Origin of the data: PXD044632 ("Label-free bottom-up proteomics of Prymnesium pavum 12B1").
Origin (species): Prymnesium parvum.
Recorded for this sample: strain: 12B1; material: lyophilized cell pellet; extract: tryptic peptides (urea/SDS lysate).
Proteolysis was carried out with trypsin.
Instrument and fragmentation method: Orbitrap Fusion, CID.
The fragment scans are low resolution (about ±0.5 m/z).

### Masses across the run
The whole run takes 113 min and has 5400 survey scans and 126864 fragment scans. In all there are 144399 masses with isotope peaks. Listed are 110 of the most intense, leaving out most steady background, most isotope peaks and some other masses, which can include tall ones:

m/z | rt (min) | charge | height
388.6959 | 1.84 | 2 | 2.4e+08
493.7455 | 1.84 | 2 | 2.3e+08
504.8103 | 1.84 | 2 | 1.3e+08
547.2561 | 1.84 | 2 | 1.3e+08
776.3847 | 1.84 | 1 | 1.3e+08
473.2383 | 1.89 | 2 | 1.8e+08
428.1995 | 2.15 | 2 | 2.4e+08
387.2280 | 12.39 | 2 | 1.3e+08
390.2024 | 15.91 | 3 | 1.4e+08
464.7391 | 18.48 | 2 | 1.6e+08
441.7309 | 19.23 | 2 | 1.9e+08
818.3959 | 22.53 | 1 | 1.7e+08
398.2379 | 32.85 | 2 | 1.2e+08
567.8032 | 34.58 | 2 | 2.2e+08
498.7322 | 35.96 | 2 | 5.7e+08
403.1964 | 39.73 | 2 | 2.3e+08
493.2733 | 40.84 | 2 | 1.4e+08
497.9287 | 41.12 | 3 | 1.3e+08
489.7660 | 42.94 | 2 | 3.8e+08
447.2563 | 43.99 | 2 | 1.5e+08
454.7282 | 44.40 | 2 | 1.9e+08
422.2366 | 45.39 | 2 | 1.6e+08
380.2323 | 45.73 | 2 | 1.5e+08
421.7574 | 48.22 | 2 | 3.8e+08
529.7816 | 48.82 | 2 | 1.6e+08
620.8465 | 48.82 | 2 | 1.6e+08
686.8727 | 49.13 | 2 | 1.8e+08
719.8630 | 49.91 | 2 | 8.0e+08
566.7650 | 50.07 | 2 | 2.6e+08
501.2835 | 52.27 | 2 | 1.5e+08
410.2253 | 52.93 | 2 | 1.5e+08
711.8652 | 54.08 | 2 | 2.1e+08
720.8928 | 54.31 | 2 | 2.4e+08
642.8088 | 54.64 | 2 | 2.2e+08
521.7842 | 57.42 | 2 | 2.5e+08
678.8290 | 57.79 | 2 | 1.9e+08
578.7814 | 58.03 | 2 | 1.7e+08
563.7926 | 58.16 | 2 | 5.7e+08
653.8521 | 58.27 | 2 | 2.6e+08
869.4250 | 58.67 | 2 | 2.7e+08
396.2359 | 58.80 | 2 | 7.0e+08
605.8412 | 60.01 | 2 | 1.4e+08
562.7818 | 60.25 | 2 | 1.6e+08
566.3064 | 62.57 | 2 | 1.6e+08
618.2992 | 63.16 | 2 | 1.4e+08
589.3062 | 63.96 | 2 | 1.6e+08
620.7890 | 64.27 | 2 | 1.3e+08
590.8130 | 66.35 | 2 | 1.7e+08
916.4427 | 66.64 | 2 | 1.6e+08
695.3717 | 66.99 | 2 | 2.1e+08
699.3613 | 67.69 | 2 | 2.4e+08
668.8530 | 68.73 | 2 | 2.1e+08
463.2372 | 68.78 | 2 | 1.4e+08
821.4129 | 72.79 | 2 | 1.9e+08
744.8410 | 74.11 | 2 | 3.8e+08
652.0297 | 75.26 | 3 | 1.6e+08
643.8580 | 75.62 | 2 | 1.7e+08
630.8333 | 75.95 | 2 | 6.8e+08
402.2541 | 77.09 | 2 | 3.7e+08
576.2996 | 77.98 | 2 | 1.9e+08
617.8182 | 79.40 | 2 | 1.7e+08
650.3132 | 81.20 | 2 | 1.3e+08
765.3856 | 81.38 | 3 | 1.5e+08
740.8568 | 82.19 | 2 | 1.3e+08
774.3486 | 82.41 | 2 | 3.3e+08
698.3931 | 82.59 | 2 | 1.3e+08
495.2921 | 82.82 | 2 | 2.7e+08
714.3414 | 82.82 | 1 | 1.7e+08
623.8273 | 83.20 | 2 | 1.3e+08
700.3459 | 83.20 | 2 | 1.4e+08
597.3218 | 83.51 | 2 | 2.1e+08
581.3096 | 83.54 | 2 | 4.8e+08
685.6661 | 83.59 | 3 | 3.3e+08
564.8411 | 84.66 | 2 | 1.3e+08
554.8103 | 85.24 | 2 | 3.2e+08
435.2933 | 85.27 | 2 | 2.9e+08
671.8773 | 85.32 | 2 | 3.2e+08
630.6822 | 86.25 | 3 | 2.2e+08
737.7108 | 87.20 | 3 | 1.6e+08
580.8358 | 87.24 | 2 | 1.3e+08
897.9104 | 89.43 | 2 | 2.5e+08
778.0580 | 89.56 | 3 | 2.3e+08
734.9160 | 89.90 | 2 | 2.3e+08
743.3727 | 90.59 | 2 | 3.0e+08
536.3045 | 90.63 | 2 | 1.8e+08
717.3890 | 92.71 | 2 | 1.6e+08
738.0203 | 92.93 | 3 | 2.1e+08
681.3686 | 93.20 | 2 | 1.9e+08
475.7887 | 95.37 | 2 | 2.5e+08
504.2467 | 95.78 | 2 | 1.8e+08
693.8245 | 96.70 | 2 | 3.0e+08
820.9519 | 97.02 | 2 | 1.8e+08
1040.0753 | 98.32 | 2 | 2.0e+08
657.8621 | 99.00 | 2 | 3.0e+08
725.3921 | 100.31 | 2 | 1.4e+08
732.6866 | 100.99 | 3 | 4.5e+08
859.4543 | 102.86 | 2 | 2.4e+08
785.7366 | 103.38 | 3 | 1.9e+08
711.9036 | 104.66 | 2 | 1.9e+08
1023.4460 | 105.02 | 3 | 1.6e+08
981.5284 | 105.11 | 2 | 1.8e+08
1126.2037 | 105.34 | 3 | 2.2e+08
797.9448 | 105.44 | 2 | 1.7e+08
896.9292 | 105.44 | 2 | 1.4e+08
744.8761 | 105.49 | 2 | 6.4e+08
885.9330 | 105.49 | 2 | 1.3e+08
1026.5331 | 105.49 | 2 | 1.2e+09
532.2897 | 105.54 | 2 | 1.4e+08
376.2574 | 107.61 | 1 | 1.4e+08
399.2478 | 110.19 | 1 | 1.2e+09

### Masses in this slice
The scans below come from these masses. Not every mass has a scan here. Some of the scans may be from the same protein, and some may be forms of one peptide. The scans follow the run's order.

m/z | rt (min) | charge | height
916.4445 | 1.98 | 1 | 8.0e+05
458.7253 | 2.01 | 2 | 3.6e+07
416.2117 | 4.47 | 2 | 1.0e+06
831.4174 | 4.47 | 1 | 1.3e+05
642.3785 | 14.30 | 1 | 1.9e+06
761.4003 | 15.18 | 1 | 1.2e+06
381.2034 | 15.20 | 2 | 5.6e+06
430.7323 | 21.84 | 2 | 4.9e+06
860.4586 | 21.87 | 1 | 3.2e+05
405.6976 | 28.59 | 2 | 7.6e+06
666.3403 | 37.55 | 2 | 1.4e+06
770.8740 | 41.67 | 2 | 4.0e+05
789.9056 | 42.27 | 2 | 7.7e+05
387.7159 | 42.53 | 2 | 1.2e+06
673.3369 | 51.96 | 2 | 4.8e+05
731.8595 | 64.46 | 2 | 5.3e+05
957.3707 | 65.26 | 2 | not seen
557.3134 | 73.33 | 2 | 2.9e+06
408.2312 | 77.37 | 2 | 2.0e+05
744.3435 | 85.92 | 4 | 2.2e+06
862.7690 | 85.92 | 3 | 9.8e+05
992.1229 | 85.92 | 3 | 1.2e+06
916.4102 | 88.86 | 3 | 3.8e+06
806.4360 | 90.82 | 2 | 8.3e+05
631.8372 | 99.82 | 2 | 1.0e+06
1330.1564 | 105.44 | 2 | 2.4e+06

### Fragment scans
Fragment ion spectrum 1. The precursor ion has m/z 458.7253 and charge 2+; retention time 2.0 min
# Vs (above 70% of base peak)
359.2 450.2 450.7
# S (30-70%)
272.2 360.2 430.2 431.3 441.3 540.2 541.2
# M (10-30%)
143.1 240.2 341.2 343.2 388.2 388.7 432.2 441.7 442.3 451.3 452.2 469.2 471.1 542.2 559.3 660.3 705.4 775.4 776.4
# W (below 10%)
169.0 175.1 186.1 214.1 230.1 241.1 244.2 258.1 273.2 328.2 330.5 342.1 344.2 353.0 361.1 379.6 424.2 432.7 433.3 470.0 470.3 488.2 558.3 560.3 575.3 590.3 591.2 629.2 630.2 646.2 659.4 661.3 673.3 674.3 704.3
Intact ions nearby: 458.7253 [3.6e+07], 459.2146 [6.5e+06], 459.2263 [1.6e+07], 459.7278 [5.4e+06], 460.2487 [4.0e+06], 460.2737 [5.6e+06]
Explained peaks: y1 = 175.1, y4 = 430.2, y6 = 659.4, b2 = 258.1, y2-H2O = 244.2, b2-H2O = 240.2, b4-H2O = 469.2, b5-H2O = 540.2, a2 = 230.1, b3-H2O or y3-H2O = 341.2, y3 or b3 = 359.2, b5-NH3 or y5-NH3 = 541.2, y5 or b5 = 558.3, prec-H2O++ = 450.2, b4-H2O M+1 = 470.0
Leading candidate: EQTQAPSR
Est. probability: 0.98

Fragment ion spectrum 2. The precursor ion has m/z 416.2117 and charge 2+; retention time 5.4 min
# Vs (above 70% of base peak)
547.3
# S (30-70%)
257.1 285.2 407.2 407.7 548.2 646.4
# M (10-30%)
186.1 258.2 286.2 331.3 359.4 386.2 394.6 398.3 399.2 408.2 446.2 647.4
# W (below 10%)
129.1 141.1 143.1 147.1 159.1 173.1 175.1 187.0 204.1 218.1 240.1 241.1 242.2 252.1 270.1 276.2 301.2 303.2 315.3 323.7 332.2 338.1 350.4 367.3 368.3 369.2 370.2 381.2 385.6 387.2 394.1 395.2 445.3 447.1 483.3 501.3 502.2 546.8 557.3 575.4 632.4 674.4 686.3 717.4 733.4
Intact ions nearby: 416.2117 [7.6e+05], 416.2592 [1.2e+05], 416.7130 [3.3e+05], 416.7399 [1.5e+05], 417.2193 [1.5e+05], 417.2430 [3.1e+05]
Explained peaks: y1 = 147.1, y3 = 331.3, y4 = 446.2, y5 = 547.3, y6 = 646.4, y7 = 717.4, y7++ = 359.4, b3 = 186.1, b4 = 285.2, b5 = 386.2, b6 = 501.3, y1-H2O = 129.1, b6-H2O = 483.3, prec-H2O++ = 407.7, b5 M+1 = 387.2, y4 M+1 = 447.1, b6 M+1 = 502.2, y5 M+1 = 548.2, y6 M+1 = 647.4
Leading candidate: GGAVTDPSK
Est. probability: 0.99

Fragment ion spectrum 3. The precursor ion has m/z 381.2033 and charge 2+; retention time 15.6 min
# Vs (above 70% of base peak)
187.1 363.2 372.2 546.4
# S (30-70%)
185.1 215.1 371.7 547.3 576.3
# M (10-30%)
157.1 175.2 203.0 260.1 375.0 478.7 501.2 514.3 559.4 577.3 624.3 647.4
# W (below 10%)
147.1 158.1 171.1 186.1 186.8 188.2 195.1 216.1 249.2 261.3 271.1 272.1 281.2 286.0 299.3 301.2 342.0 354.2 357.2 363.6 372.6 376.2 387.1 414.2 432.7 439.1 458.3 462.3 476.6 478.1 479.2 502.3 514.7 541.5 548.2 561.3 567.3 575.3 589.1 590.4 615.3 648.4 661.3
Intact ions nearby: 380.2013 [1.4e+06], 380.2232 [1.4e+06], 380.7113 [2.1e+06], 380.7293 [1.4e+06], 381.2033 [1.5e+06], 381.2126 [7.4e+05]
Explained peaks: y1 = 147.1, y2 = 260.1, y3 = 375.0, y4 = 462.3, b2 = 185.1, b4 = 387.1, b6 = 615.3, y3-H2O = 357.2, a2 = 157.1, prec-H2O++ = 372.2, y3 M+1 = 376.2
Leading candidate: LADSDLK
Est. probability: 0.95

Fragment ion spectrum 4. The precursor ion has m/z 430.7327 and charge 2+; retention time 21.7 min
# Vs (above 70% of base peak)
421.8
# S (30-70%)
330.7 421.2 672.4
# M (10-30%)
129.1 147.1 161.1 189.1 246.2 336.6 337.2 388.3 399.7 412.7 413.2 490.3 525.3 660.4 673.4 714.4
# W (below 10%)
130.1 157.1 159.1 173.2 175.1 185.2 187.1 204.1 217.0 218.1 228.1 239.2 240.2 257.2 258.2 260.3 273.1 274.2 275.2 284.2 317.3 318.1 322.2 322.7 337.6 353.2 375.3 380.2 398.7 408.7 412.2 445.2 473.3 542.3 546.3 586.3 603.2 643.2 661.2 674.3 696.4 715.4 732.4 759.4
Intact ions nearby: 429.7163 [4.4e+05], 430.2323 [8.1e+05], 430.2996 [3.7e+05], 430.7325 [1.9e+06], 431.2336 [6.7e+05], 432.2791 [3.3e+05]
Explained peaks: y1 = 147.1, y2 = 275.2, y3 = 388.3, y4 = 525.3, y5 = 672.4, y5++ = 336.6, y6 = 759.4, y6++ = 380.2, b2 = 189.1, b4 = 473.3, b5 = 586.3, b6 = 714.4, y1-H2O = 129.1, y2-H2O = 257.2, y2-NH3 = 258.2, b3-H2O = 318.1, b6-H2O = 696.4, a2 = 161.1, prec-H2O++ = 421.8, y5 M+1 = 673.4, b6 M+1 = 715.4
Leading candidate: TSFHIQK
Est. probability: 0.99

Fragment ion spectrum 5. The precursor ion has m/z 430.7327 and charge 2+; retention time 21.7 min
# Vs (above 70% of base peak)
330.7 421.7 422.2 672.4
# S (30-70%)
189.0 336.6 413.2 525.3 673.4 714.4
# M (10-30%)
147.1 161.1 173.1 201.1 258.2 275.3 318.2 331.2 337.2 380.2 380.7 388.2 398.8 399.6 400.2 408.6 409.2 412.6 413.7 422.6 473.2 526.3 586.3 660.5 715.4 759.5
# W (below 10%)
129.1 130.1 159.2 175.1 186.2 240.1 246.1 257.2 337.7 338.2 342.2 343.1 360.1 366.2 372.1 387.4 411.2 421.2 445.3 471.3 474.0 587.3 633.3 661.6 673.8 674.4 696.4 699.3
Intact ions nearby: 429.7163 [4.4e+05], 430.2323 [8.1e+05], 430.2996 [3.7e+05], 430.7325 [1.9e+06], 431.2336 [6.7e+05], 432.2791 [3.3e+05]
Same precursor as scan 4 and at about the same time. Recurring here: scan 4's y1, y2, y3, y4, y5, y5++, y6 and y6++.
Explained peaks: y1 = 147.1, y2 = 275.3, y3 = 388.2, y4 = 525.3, y5 = 672.4, y5++ = 336.6, y6 = 759.5, y6++ = 380.2, b2 = 189.0, b4 = 473.2, b5 = 586.3, b6 = 714.4, y1-H2O = 129.1, y2-H2O = 257.2, y2-NH3 = 258.2, b3-H2O = 318.2, b6-H2O = 696.4, a2 = 161.1, a4 = 445.3, prec-H2O++ = 422.2, y4 M+1 = 526.3, b5 M+1 = 587.3, y5 M+1 = 673.4
Leading candidate: TSFHIQK
Est. probability: 0.99

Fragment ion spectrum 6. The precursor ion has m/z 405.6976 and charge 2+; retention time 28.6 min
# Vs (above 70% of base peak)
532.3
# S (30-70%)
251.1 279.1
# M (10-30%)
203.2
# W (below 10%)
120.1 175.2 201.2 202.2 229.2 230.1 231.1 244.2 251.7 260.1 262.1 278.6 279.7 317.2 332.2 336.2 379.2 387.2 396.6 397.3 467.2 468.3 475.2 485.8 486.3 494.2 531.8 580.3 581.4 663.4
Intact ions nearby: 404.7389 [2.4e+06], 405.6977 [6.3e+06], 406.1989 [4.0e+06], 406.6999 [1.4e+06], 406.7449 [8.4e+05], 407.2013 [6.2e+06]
Explained peaks: y3 = 317.2, y5 = 475.2, y6 = 532.3, y7 = 663.4, b2 = 279.1, b3 = 336.2, b5 = 494.2, a2 = 251.1, a4 = 379.2, prec-H2O++ = 396.6
Leading candidate: FMGASAAR
Est. probability: 0.99

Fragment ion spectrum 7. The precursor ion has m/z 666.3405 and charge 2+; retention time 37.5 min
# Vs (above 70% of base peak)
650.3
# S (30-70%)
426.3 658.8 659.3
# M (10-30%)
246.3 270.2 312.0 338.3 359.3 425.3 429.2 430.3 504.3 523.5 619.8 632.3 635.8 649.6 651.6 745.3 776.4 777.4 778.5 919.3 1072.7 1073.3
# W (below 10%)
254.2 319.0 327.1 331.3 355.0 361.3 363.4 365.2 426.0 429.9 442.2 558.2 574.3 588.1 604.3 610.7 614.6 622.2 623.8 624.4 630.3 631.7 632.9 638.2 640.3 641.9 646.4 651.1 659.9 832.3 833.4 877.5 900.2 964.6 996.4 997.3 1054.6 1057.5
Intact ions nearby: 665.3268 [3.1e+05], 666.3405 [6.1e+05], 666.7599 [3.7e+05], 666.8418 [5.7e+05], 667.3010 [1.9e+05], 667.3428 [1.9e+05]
Explained peaks: none
Leading candidate: unknown

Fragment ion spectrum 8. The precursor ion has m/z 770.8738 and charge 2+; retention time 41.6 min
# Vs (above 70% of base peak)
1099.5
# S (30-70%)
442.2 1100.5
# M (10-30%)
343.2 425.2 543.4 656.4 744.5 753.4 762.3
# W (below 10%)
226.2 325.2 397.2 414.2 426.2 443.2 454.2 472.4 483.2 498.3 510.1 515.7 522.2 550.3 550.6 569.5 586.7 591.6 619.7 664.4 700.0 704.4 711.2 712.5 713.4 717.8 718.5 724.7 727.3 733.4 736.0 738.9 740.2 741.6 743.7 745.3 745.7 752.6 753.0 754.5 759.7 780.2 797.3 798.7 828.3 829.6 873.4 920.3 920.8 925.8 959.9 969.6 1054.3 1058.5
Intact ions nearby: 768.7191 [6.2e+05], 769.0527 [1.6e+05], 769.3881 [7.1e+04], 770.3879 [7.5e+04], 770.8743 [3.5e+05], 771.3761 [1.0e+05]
Explained peaks: y8 = 744.5, y9 = 873.4, y11 = 1099.5, b3 = 343.2, b4 = 442.2, b7 = 797.3, y2-H2O = 226.2, y8-NH3 = 727.3, b3-H2O = 325.2, b4-NH3 = 425.2, b5-NH3 = 522.2, a4 = 414.2, b4-NH3 M+1 = 426.2, b4 M+1 = 443.2, y11 M+1 = 1100.5
Leading candidate: VNEVPEEPGTSSAPK
Est. probability: 0.90

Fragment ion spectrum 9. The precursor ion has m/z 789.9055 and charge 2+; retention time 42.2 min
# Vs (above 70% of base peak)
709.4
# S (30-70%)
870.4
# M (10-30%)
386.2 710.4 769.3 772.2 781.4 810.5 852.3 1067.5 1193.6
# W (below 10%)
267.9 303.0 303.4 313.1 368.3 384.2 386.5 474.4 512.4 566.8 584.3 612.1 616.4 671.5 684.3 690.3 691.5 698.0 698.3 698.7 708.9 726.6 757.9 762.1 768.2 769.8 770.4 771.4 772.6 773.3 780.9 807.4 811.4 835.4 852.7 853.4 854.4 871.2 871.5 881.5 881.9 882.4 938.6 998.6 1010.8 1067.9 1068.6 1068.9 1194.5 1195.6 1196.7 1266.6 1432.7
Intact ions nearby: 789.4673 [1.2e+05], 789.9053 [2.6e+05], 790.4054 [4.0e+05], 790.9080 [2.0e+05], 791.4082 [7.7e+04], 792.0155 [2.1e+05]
Explained peaks: y4 = 386.2, y7 = 709.4, y8 = 810.5, y9 = 881.5, y11 = 1067.5, y12 = 1195.6, y13 = 1266.6, y14++ = 690.3, b3 = 313.1, b4 = 384.2, b5 = 512.4, b7 = 698.3, b8 = 769.3, b9 = 870.4, b12 = 1193.6, b15 = 1432.7, b9-H2O = 852.3, prec-H2O++ = 780.9, y7 M+1 = 710.4, y8 M+1 = 811.4, b12 M+1 = 1194.5, y12 M+1 = 1196.7
Leading candidate: AQLAQGEATPPEPAAK
Est. probability: 0.99

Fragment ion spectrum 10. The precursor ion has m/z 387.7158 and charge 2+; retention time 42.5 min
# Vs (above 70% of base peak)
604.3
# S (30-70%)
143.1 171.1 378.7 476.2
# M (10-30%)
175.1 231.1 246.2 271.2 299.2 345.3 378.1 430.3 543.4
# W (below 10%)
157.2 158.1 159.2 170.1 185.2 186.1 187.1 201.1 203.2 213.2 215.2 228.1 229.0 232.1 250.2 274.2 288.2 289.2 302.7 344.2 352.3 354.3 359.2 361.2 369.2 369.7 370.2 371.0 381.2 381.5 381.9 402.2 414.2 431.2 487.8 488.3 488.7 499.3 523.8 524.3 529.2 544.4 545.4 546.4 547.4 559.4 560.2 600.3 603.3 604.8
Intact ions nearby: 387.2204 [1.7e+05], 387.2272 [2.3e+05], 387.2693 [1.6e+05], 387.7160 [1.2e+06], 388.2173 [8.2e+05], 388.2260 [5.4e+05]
Explained peaks: y1 = 175.1, y2 = 246.2, y3 = 345.3, y4 = 476.2, y5 = 547.4, y6 = 604.3, b2 = 171.1, b4 = 299.2, b5 = 430.3, b6 = 529.2, b7 = 600.3, a2 = 143.1, a4 = 271.2, prec-H2O++ = 378.7, b5 M+1 = 431.2
Leading candidate: GLGAMVAR
Est. probability: 0.99

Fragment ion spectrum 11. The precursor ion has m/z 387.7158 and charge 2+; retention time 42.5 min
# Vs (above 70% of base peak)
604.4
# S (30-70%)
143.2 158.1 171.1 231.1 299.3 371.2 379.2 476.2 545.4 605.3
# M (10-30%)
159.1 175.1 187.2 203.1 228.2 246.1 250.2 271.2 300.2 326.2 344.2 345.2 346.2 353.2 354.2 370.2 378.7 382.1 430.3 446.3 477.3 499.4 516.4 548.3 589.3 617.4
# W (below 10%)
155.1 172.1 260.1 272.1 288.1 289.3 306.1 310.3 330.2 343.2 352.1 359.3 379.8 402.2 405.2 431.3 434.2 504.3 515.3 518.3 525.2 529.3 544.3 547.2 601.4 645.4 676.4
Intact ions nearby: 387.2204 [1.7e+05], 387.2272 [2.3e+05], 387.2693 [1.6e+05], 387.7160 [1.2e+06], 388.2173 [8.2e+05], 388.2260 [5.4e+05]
The same precursor as scan 10 and at about the same time. Shared peaks include that scan's b5, b6, y1, y2, y3, y4, y5 and y6.
Explained peaks: y1 = 175.1, y2 = 246.1, y3 = 345.2, y4 = 476.2, y5 = 547.2, y6 = 604.4, y7++ = 359.3, b2 = 171.1, b3 = 228.2, b4 = 299.3, b5 = 430.3, b6 = 529.3, y1-NH3 = 158.1, a2 = 143.2, a4 = 271.2, a5 = 402.2, prec-H2O++ = 378.7, b5 M+1 = 431.3, y4 M+1 = 477.3, y6 M+1 = 605.3
Leading candidate: GLGAMVAR
Est. probability: 0.99

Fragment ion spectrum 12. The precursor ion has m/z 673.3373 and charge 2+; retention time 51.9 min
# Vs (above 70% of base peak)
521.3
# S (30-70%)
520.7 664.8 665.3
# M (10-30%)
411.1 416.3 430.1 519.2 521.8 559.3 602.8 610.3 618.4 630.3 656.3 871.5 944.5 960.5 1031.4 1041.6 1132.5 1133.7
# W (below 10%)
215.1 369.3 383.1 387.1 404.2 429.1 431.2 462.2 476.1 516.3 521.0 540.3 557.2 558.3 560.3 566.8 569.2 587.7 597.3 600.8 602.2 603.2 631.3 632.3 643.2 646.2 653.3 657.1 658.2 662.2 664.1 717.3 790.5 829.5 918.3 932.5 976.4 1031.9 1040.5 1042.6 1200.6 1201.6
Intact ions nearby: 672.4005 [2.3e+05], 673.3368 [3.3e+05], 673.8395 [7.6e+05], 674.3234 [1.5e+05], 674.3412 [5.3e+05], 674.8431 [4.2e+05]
Explained peaks: none
Leading candidate: no reliable match

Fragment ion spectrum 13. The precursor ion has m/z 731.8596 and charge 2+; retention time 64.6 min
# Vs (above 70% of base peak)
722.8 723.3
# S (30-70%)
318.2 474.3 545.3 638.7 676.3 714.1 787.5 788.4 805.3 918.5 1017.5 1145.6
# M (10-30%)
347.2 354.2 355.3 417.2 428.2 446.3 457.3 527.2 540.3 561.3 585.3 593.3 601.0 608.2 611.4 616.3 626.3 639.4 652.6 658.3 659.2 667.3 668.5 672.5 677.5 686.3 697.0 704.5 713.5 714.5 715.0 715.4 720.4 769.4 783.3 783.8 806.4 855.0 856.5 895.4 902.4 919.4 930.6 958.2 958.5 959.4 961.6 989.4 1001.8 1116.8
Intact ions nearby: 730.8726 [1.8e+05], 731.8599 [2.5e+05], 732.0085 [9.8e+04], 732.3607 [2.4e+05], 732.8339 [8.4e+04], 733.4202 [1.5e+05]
Explained peaks: y3 = 318.2, y4 = 417.2, y5 = 474.3, y6 = 561.3, y7 = 676.3, y8 = 805.3, y9 = 918.5, y10 = 1017.5, y11 = 1116.8, y12++ = 638.7, b3 = 347.2, b4 = 446.3, b5 = 545.3, b6 = 658.3, b7 = 787.5, b8 = 902.4, b9 = 989.4, b11 = 1145.6, y5-NH3 = 457.3, b4-H2O = 428.2, b5-H2O = 527.2, b7-H2O = 769.4, prec-H2O++ = 722.8, b6 M+1 = 659.2, y7 M+1 = 677.5, y8 M+1 = 806.4, y9 M+1 = 919.4
Leading candidate: SVC[+57.0215]VVIEDSGVGNK
Est. probability: 0.99

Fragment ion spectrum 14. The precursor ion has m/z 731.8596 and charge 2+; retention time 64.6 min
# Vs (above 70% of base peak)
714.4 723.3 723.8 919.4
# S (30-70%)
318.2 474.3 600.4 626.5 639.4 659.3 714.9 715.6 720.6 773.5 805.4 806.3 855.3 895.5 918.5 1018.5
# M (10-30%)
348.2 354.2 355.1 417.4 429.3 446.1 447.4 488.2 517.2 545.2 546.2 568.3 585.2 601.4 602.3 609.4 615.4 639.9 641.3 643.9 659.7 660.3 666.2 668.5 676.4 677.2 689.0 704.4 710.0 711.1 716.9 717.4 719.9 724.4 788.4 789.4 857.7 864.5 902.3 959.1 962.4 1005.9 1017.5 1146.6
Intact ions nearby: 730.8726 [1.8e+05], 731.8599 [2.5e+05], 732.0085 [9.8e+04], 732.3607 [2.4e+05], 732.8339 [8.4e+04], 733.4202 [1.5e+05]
The same precursor as scan 13 and at about the same time. The peaks in common include that scan's b5, y3, y4, y5, y7, y8, y9 and y10.
Explained peaks: y3 = 318.2, y4 = 417.4, y5 = 474.3, y7 = 676.4, y8 = 805.4, y9 = 918.5, y10 = 1017.5, b4 = 446.1, b5 = 545.2, y8-NH3 = 788.4, a5 = 517.2, prec-H2O++ = 723.3
Leading candidate: SVC[+57.0215]VVIEDSGVGNK
Est. probability: 0.99

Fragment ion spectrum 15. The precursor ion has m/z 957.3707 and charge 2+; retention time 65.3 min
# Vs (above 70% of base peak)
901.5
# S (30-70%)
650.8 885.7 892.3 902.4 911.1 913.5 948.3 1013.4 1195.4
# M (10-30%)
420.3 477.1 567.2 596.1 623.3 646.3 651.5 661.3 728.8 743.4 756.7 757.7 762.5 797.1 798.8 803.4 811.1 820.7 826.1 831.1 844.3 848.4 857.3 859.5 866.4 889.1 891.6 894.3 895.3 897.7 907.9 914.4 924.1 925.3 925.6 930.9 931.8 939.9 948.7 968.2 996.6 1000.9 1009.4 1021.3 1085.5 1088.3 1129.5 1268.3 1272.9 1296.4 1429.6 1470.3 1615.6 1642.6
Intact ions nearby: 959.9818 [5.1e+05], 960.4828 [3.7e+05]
Explained peaks: y4 = 420.3, y8 = 894.3, y9 = 1009.4, y11 = 1195.4, y13 = 1429.6, y15 = 1615.6, y6-H2O = 646.3, a8 = 762.5, prec-H2O++ = 948.3
Leading candidate: INAGESFADDDDEDMGGR
Est. probability: 0.90

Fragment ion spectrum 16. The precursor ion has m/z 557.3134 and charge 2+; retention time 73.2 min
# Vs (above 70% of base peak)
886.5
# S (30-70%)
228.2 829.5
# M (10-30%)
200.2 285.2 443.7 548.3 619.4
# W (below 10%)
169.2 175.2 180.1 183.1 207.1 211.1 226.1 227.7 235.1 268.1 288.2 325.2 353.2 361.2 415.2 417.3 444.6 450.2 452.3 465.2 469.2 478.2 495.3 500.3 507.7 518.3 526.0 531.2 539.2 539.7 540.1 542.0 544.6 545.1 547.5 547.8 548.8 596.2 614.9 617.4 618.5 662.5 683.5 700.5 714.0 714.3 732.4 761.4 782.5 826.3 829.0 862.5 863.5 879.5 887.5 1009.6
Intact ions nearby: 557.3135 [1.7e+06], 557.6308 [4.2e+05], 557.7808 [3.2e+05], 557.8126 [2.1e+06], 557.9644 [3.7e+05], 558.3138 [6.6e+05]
Explained peaks: y2 = 288.2, y3 = 417.3, y4 = 518.3, y5 = 619.4, y6 = 732.4, y7 = 829.5, y7++ = 415.2, y8 = 886.5, y8++ = 443.7, b2 = 228.2, b3 = 285.2, b5 = 495.3, b2-NH3 = 211.1, b5-NH3 = 478.2, a2 = 200.2, prec-H2O++ = 548.3, y8 M+1 = 887.5
Leading candidate: NLGPITTELR
Est. probability: 0.99

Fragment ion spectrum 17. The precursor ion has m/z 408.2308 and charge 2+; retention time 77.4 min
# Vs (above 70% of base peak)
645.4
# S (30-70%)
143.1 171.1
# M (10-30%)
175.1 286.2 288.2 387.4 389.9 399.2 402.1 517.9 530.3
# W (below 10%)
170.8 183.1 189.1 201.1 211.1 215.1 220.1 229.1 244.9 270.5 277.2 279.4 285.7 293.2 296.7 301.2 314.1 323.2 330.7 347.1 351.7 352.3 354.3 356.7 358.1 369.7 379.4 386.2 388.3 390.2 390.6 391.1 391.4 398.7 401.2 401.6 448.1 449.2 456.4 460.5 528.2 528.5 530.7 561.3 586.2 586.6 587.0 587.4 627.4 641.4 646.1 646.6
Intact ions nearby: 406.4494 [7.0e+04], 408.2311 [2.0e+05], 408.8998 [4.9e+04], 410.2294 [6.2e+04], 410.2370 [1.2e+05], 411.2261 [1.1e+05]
Explained peaks: none
Leading candidate: unidentified

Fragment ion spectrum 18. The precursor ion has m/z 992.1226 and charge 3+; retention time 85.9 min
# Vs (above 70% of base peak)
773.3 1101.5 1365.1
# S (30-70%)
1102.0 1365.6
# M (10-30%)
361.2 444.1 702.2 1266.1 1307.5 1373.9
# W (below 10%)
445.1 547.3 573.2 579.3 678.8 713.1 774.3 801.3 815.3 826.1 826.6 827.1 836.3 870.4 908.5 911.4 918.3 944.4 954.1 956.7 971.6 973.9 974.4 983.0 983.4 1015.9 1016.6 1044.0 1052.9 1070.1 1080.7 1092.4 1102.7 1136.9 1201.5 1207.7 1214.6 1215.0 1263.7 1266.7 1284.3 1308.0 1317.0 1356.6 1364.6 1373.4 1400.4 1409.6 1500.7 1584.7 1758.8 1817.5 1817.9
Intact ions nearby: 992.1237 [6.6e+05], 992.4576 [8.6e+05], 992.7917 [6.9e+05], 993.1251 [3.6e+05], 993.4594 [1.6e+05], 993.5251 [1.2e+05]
Explained peaks: y3 = 361.2, y5 = 547.3, y7 = 773.3, y10++ = 579.3, y19++ = 1015.9, y20++ = 1080.7, y22++ = 1201.5, y23++ = 1266.1, b4 = 444.1, b5 = 573.2, b6 = 702.2, b7 = 815.3, b8 = 944.4, b17 = 1817.9, b19++ = 1044.0, b20++ = 1101.5, b22++ = 1214.6, b24++ = 1307.5, b25++ = 1365.1, y8-H2O = 870.4, b4 M+1 = 445.1, y7 M+1 = 774.3
Leading candidate: ARTDEEIEAATSVPMSELRDPEADDAR
Est. probability: 0.99

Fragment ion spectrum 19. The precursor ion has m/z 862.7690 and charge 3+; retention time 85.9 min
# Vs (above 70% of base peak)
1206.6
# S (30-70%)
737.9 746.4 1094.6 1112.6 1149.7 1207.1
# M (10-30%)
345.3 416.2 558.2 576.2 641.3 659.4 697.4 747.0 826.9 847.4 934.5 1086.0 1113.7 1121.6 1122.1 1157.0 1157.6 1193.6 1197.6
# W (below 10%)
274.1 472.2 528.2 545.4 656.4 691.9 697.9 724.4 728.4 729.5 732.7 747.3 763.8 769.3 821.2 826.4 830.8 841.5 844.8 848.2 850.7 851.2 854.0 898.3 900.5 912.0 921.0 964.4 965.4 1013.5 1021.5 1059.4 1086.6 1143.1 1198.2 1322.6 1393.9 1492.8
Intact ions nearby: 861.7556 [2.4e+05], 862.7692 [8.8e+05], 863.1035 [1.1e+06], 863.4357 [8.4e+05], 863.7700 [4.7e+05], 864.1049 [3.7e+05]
Explained peaks: y2 = 274.1, y3 = 345.3, y4 = 416.2, y5 = 545.4, y6 = 659.4, y7 = 746.4, y8 = 847.4, y9 = 934.5, y10 = 1094.6, y11 = 1193.6, y14++ = 737.9, y16++ = 844.8, b6 = 641.3, b9 = 1013.5, b10 = 1112.6, b12 = 1322.6, b13 = 1393.9, b13++ = 697.4, b14 = 1492.8, b14++ = 747.0, b15++ = 826.9, b17++ = 921.0, b20++ = 1086.0, b22++ = 1157.0, b23++ = 1206.6, y7-H2O = 728.4, y17-H2O++ = 900.5, b17-H2O++ = 912.0, b23-H2O++ = 1197.6, b10 M+1 = 1113.7
Leading candidate: LVDEALKEDVPLAVC[+57.0215]STSNEAAVR
Est. probability: 0.99

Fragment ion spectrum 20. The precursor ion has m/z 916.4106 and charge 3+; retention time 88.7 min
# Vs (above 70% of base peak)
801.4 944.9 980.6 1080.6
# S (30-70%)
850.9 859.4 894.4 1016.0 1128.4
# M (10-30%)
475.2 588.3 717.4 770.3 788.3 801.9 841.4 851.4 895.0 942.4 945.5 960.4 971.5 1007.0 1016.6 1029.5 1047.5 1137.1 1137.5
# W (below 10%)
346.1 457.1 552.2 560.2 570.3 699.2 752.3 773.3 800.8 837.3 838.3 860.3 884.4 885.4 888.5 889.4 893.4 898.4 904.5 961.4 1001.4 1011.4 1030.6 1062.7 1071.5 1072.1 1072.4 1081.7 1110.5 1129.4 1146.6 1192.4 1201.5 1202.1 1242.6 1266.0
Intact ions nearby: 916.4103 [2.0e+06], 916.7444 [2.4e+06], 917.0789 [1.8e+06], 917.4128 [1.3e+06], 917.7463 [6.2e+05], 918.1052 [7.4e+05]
Against scan 18, the neutral mass is about 227.14 Da lighter. The peaks in common include that scan's y7, y19++, y20++, y22++ and y23++. Shifted by that mass: that scan's b5 to 346.1 (b3 here), b6 to 475.2 (b4 here), b7 to 588.3 (b5 here), b8 to 717.4 (b6 here).
Explained peaks: y7 = 773.3, y8 = 888.5, y14++ = 801.4, y15++ = 850.9, y16++ = 894.4, y17++ = 944.9, y18++ = 980.6, y19++ = 1016.0, y20++ = 1080.6, y21++ = 1137.5, y22++ = 1201.5, y23++ = 1266.0, b3 = 346.1, b4 = 475.2, b5 = 588.3, b6 = 717.4, b7 = 788.3, b8 = 859.4, b9 = 960.4, b10 = 1047.5, b11 = 1146.6, y16-H2O++ = 885.4, y18-H2O++ = 971.5, y19-H2O++ = 1007.0, y20-H2O++ = 1071.5, b4-H2O = 457.1, b5-H2O = 570.3, b6-H2O = 699.2, b7-H2O = 770.3, b8-H2O = 841.4, b9-H2O = 942.4, b10-H2O = 1029.5, b23-H2O++ = 1242.6, b8 M+1 = 860.3, b9 M+1 = 961.4, b10-H2O M+1 = 1030.6
Leading candidate: TDEEIEAATSVPMSELRDPEADDAR
Est. probability: 0.99

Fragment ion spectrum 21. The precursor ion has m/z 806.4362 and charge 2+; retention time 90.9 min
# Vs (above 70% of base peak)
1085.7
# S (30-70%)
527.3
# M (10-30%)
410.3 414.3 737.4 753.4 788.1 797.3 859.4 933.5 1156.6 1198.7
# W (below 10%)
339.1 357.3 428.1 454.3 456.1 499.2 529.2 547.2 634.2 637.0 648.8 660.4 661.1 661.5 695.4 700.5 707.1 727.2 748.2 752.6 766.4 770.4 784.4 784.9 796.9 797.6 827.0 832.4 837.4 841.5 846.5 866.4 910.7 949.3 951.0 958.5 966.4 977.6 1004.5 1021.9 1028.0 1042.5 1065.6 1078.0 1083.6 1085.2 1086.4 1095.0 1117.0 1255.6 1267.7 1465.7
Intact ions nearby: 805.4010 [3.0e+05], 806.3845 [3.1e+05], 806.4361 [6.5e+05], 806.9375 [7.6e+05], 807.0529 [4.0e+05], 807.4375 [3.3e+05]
Explained peaks: y4 = 414.3, y5 = 529.2, y7 = 770.4, y10 = 1085.7, y11 = 1156.6, y12 = 1255.6, b4 = 357.3, b6 = 527.3, b8 = 695.4, b11 = 1083.6, b12 = 1198.7, y7-H2O = 752.6, y7-NH3 = 753.4, b11-H2O = 1065.6, a6 = 499.2, a13 = 1267.7, prec-H2O++ = 797.3
Leading candidate: GAVEVAPAFQLDPAVK
Est. probability: 0.99

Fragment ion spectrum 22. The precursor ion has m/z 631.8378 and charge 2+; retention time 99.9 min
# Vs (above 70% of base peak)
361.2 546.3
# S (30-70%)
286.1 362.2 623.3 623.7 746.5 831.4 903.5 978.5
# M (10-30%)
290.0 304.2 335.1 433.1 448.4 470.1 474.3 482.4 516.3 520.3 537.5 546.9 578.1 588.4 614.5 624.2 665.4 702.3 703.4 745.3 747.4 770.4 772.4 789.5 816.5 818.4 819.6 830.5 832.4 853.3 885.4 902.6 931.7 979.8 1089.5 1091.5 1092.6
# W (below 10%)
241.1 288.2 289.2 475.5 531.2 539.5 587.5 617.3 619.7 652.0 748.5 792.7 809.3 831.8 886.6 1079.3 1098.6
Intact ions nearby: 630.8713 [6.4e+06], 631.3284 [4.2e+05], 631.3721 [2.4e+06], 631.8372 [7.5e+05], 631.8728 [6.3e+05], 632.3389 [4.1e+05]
Explained peaks: y2 = 304.2, y3 = 361.2, y4 = 474.3, y5 = 587.5, y6 = 702.3, y7 = 830.5, b3 = 286.1, b4 = 433.1, b7 = 789.5, b8 = 902.6, prec-H2O++ = 623.3, prec-NH3++ = 623.7
Leading candidate: TALFQDLIGER
Est. probability: 0.99

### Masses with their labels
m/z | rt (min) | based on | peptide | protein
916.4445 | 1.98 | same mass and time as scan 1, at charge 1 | EQTQAPSR | Ribosomal protein L37 (A0AB34IKS4)
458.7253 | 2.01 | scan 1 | EQTQAPSR | Ribosomal protein L37 (A0AB34IKS4)
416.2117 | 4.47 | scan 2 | GGAVTDPSK | Cytochrome b-c1 complex subunit Rieske, mitochondrial (A0AB34KBF1)
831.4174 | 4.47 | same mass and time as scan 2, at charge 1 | GGAVTDPSK | Cytochrome b-c1 complex subunit Rieske, mitochondrial (A0AB34KBF1)
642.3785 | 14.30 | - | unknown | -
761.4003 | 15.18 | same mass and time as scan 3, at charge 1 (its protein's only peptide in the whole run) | LADSDLK | Uncharacterized protein (A0AB34IRE5) (rests on one peptide)
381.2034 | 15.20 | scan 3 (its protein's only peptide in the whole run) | LADSDLK | Uncharacterized protein (A0AB34IRE5) (rests on one peptide)
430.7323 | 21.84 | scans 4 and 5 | TSFHIQK | Ribosomal protein L37 (A0AB34IKS4)
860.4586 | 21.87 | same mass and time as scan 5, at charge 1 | TSFHIQK | Ribosomal protein L37 (A0AB34IKS4)
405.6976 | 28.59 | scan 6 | FMGASAAR | Cytochrome b-c1 complex subunit Rieske, mitochondrial (A0AB34KBF1)
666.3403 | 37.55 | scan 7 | unknown | -
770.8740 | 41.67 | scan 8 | VNEVPEEPGTSSAPK | Uncharacterized protein (A0AB34K5I4)
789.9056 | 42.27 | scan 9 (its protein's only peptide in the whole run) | AQLAQGEATPPEPAAK | Very-long-chain (3R)-3-hydroxyacyl-CoA dehydratase (A0AB34INQ1) (rests on one peptide)
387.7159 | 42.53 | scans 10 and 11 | GLGAMVAR | peptide-methionine (S)-S-oxide reductase (A0AB34K6J6)
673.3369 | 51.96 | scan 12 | unknown | -
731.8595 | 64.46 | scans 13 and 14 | SVC[+57.0215]VVIEDSGVGNK | Uncharacterized protein (A0AB34JDG9)
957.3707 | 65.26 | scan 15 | INAGESFADDDDEDMGGR | Uncharacterized protein (A0AB34K5I4)
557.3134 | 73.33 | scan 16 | NLGPITTELR | peptide-methionine (S)-S-oxide reductase (A0AB34K6J6)
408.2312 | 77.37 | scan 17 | unknown | -
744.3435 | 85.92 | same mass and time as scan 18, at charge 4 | ARTDEEIEAATSVPMSELRDPEADDAR | Cytochrome b-c1 complex subunit Rieske, mitochondrial (A0AB34KBF1)
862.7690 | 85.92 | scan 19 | LVDEALKEDVPLAVC[+57.0215]STSNEAAVR | Uncharacterized protein (A0AB34JDG9)
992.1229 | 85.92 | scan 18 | ARTDEEIEAATSVPMSELRDPEADDAR | Cytochrome b-c1 complex subunit Rieske, mitochondrial (A0AB34KBF1)
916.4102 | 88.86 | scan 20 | TDEEIEAATSVPMSELRDPEADDAR | Cytochrome b-c1 complex subunit Rieske, mitochondrial (A0AB34KBF1)
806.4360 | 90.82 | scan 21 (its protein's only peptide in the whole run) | GAVEVAPAFQLDPAVK | acylaminoacyl-peptidase (A0AB34IMS8) (rests on one peptide)
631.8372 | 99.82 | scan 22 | TALFQDLIGER | Uncharacterized protein (A0AB34JDG9)
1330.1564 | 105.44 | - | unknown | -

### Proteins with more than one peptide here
- Scans 1, 4 and 5: 2 peptides of Ribosomal protein L37 (AB1Y20_012608, A0AB34IKS4). These scans cover residues 24-30 and 79-86 of its 92 residues.
- Scans 2, 6, 18 and 20: 4 peptides of Cytochrome b-c1 complex subunit Rieske, mitochondrial (AB1Y20_000785, A0AB34KBF1). These scans cover residues 38-46, 80-87 and 135-161 of its 231 residues.
- Scans 8 and 15: 2 peptides of Uncharacterized protein (AB1Y20_009960, A0AB34K5I4). These scans cover residues 29-46 and 404-418 of its 512 residues.
- Scans 10, 11 and 16: 2 peptides of peptide-methionine (S)-S-oxide reductase (AB1Y20_010135, A0AB34K6J6). These scans cover residues 2-9 and 165-174 of its 258 residues.
- Scans 13, 14, 19 and 22: 3 peptides of Uncharacterized protein (AB1Y20_003306, A0AB34JDG9). These scans cover residues 142-152, 163-186 and 231-244 of its 294 residues.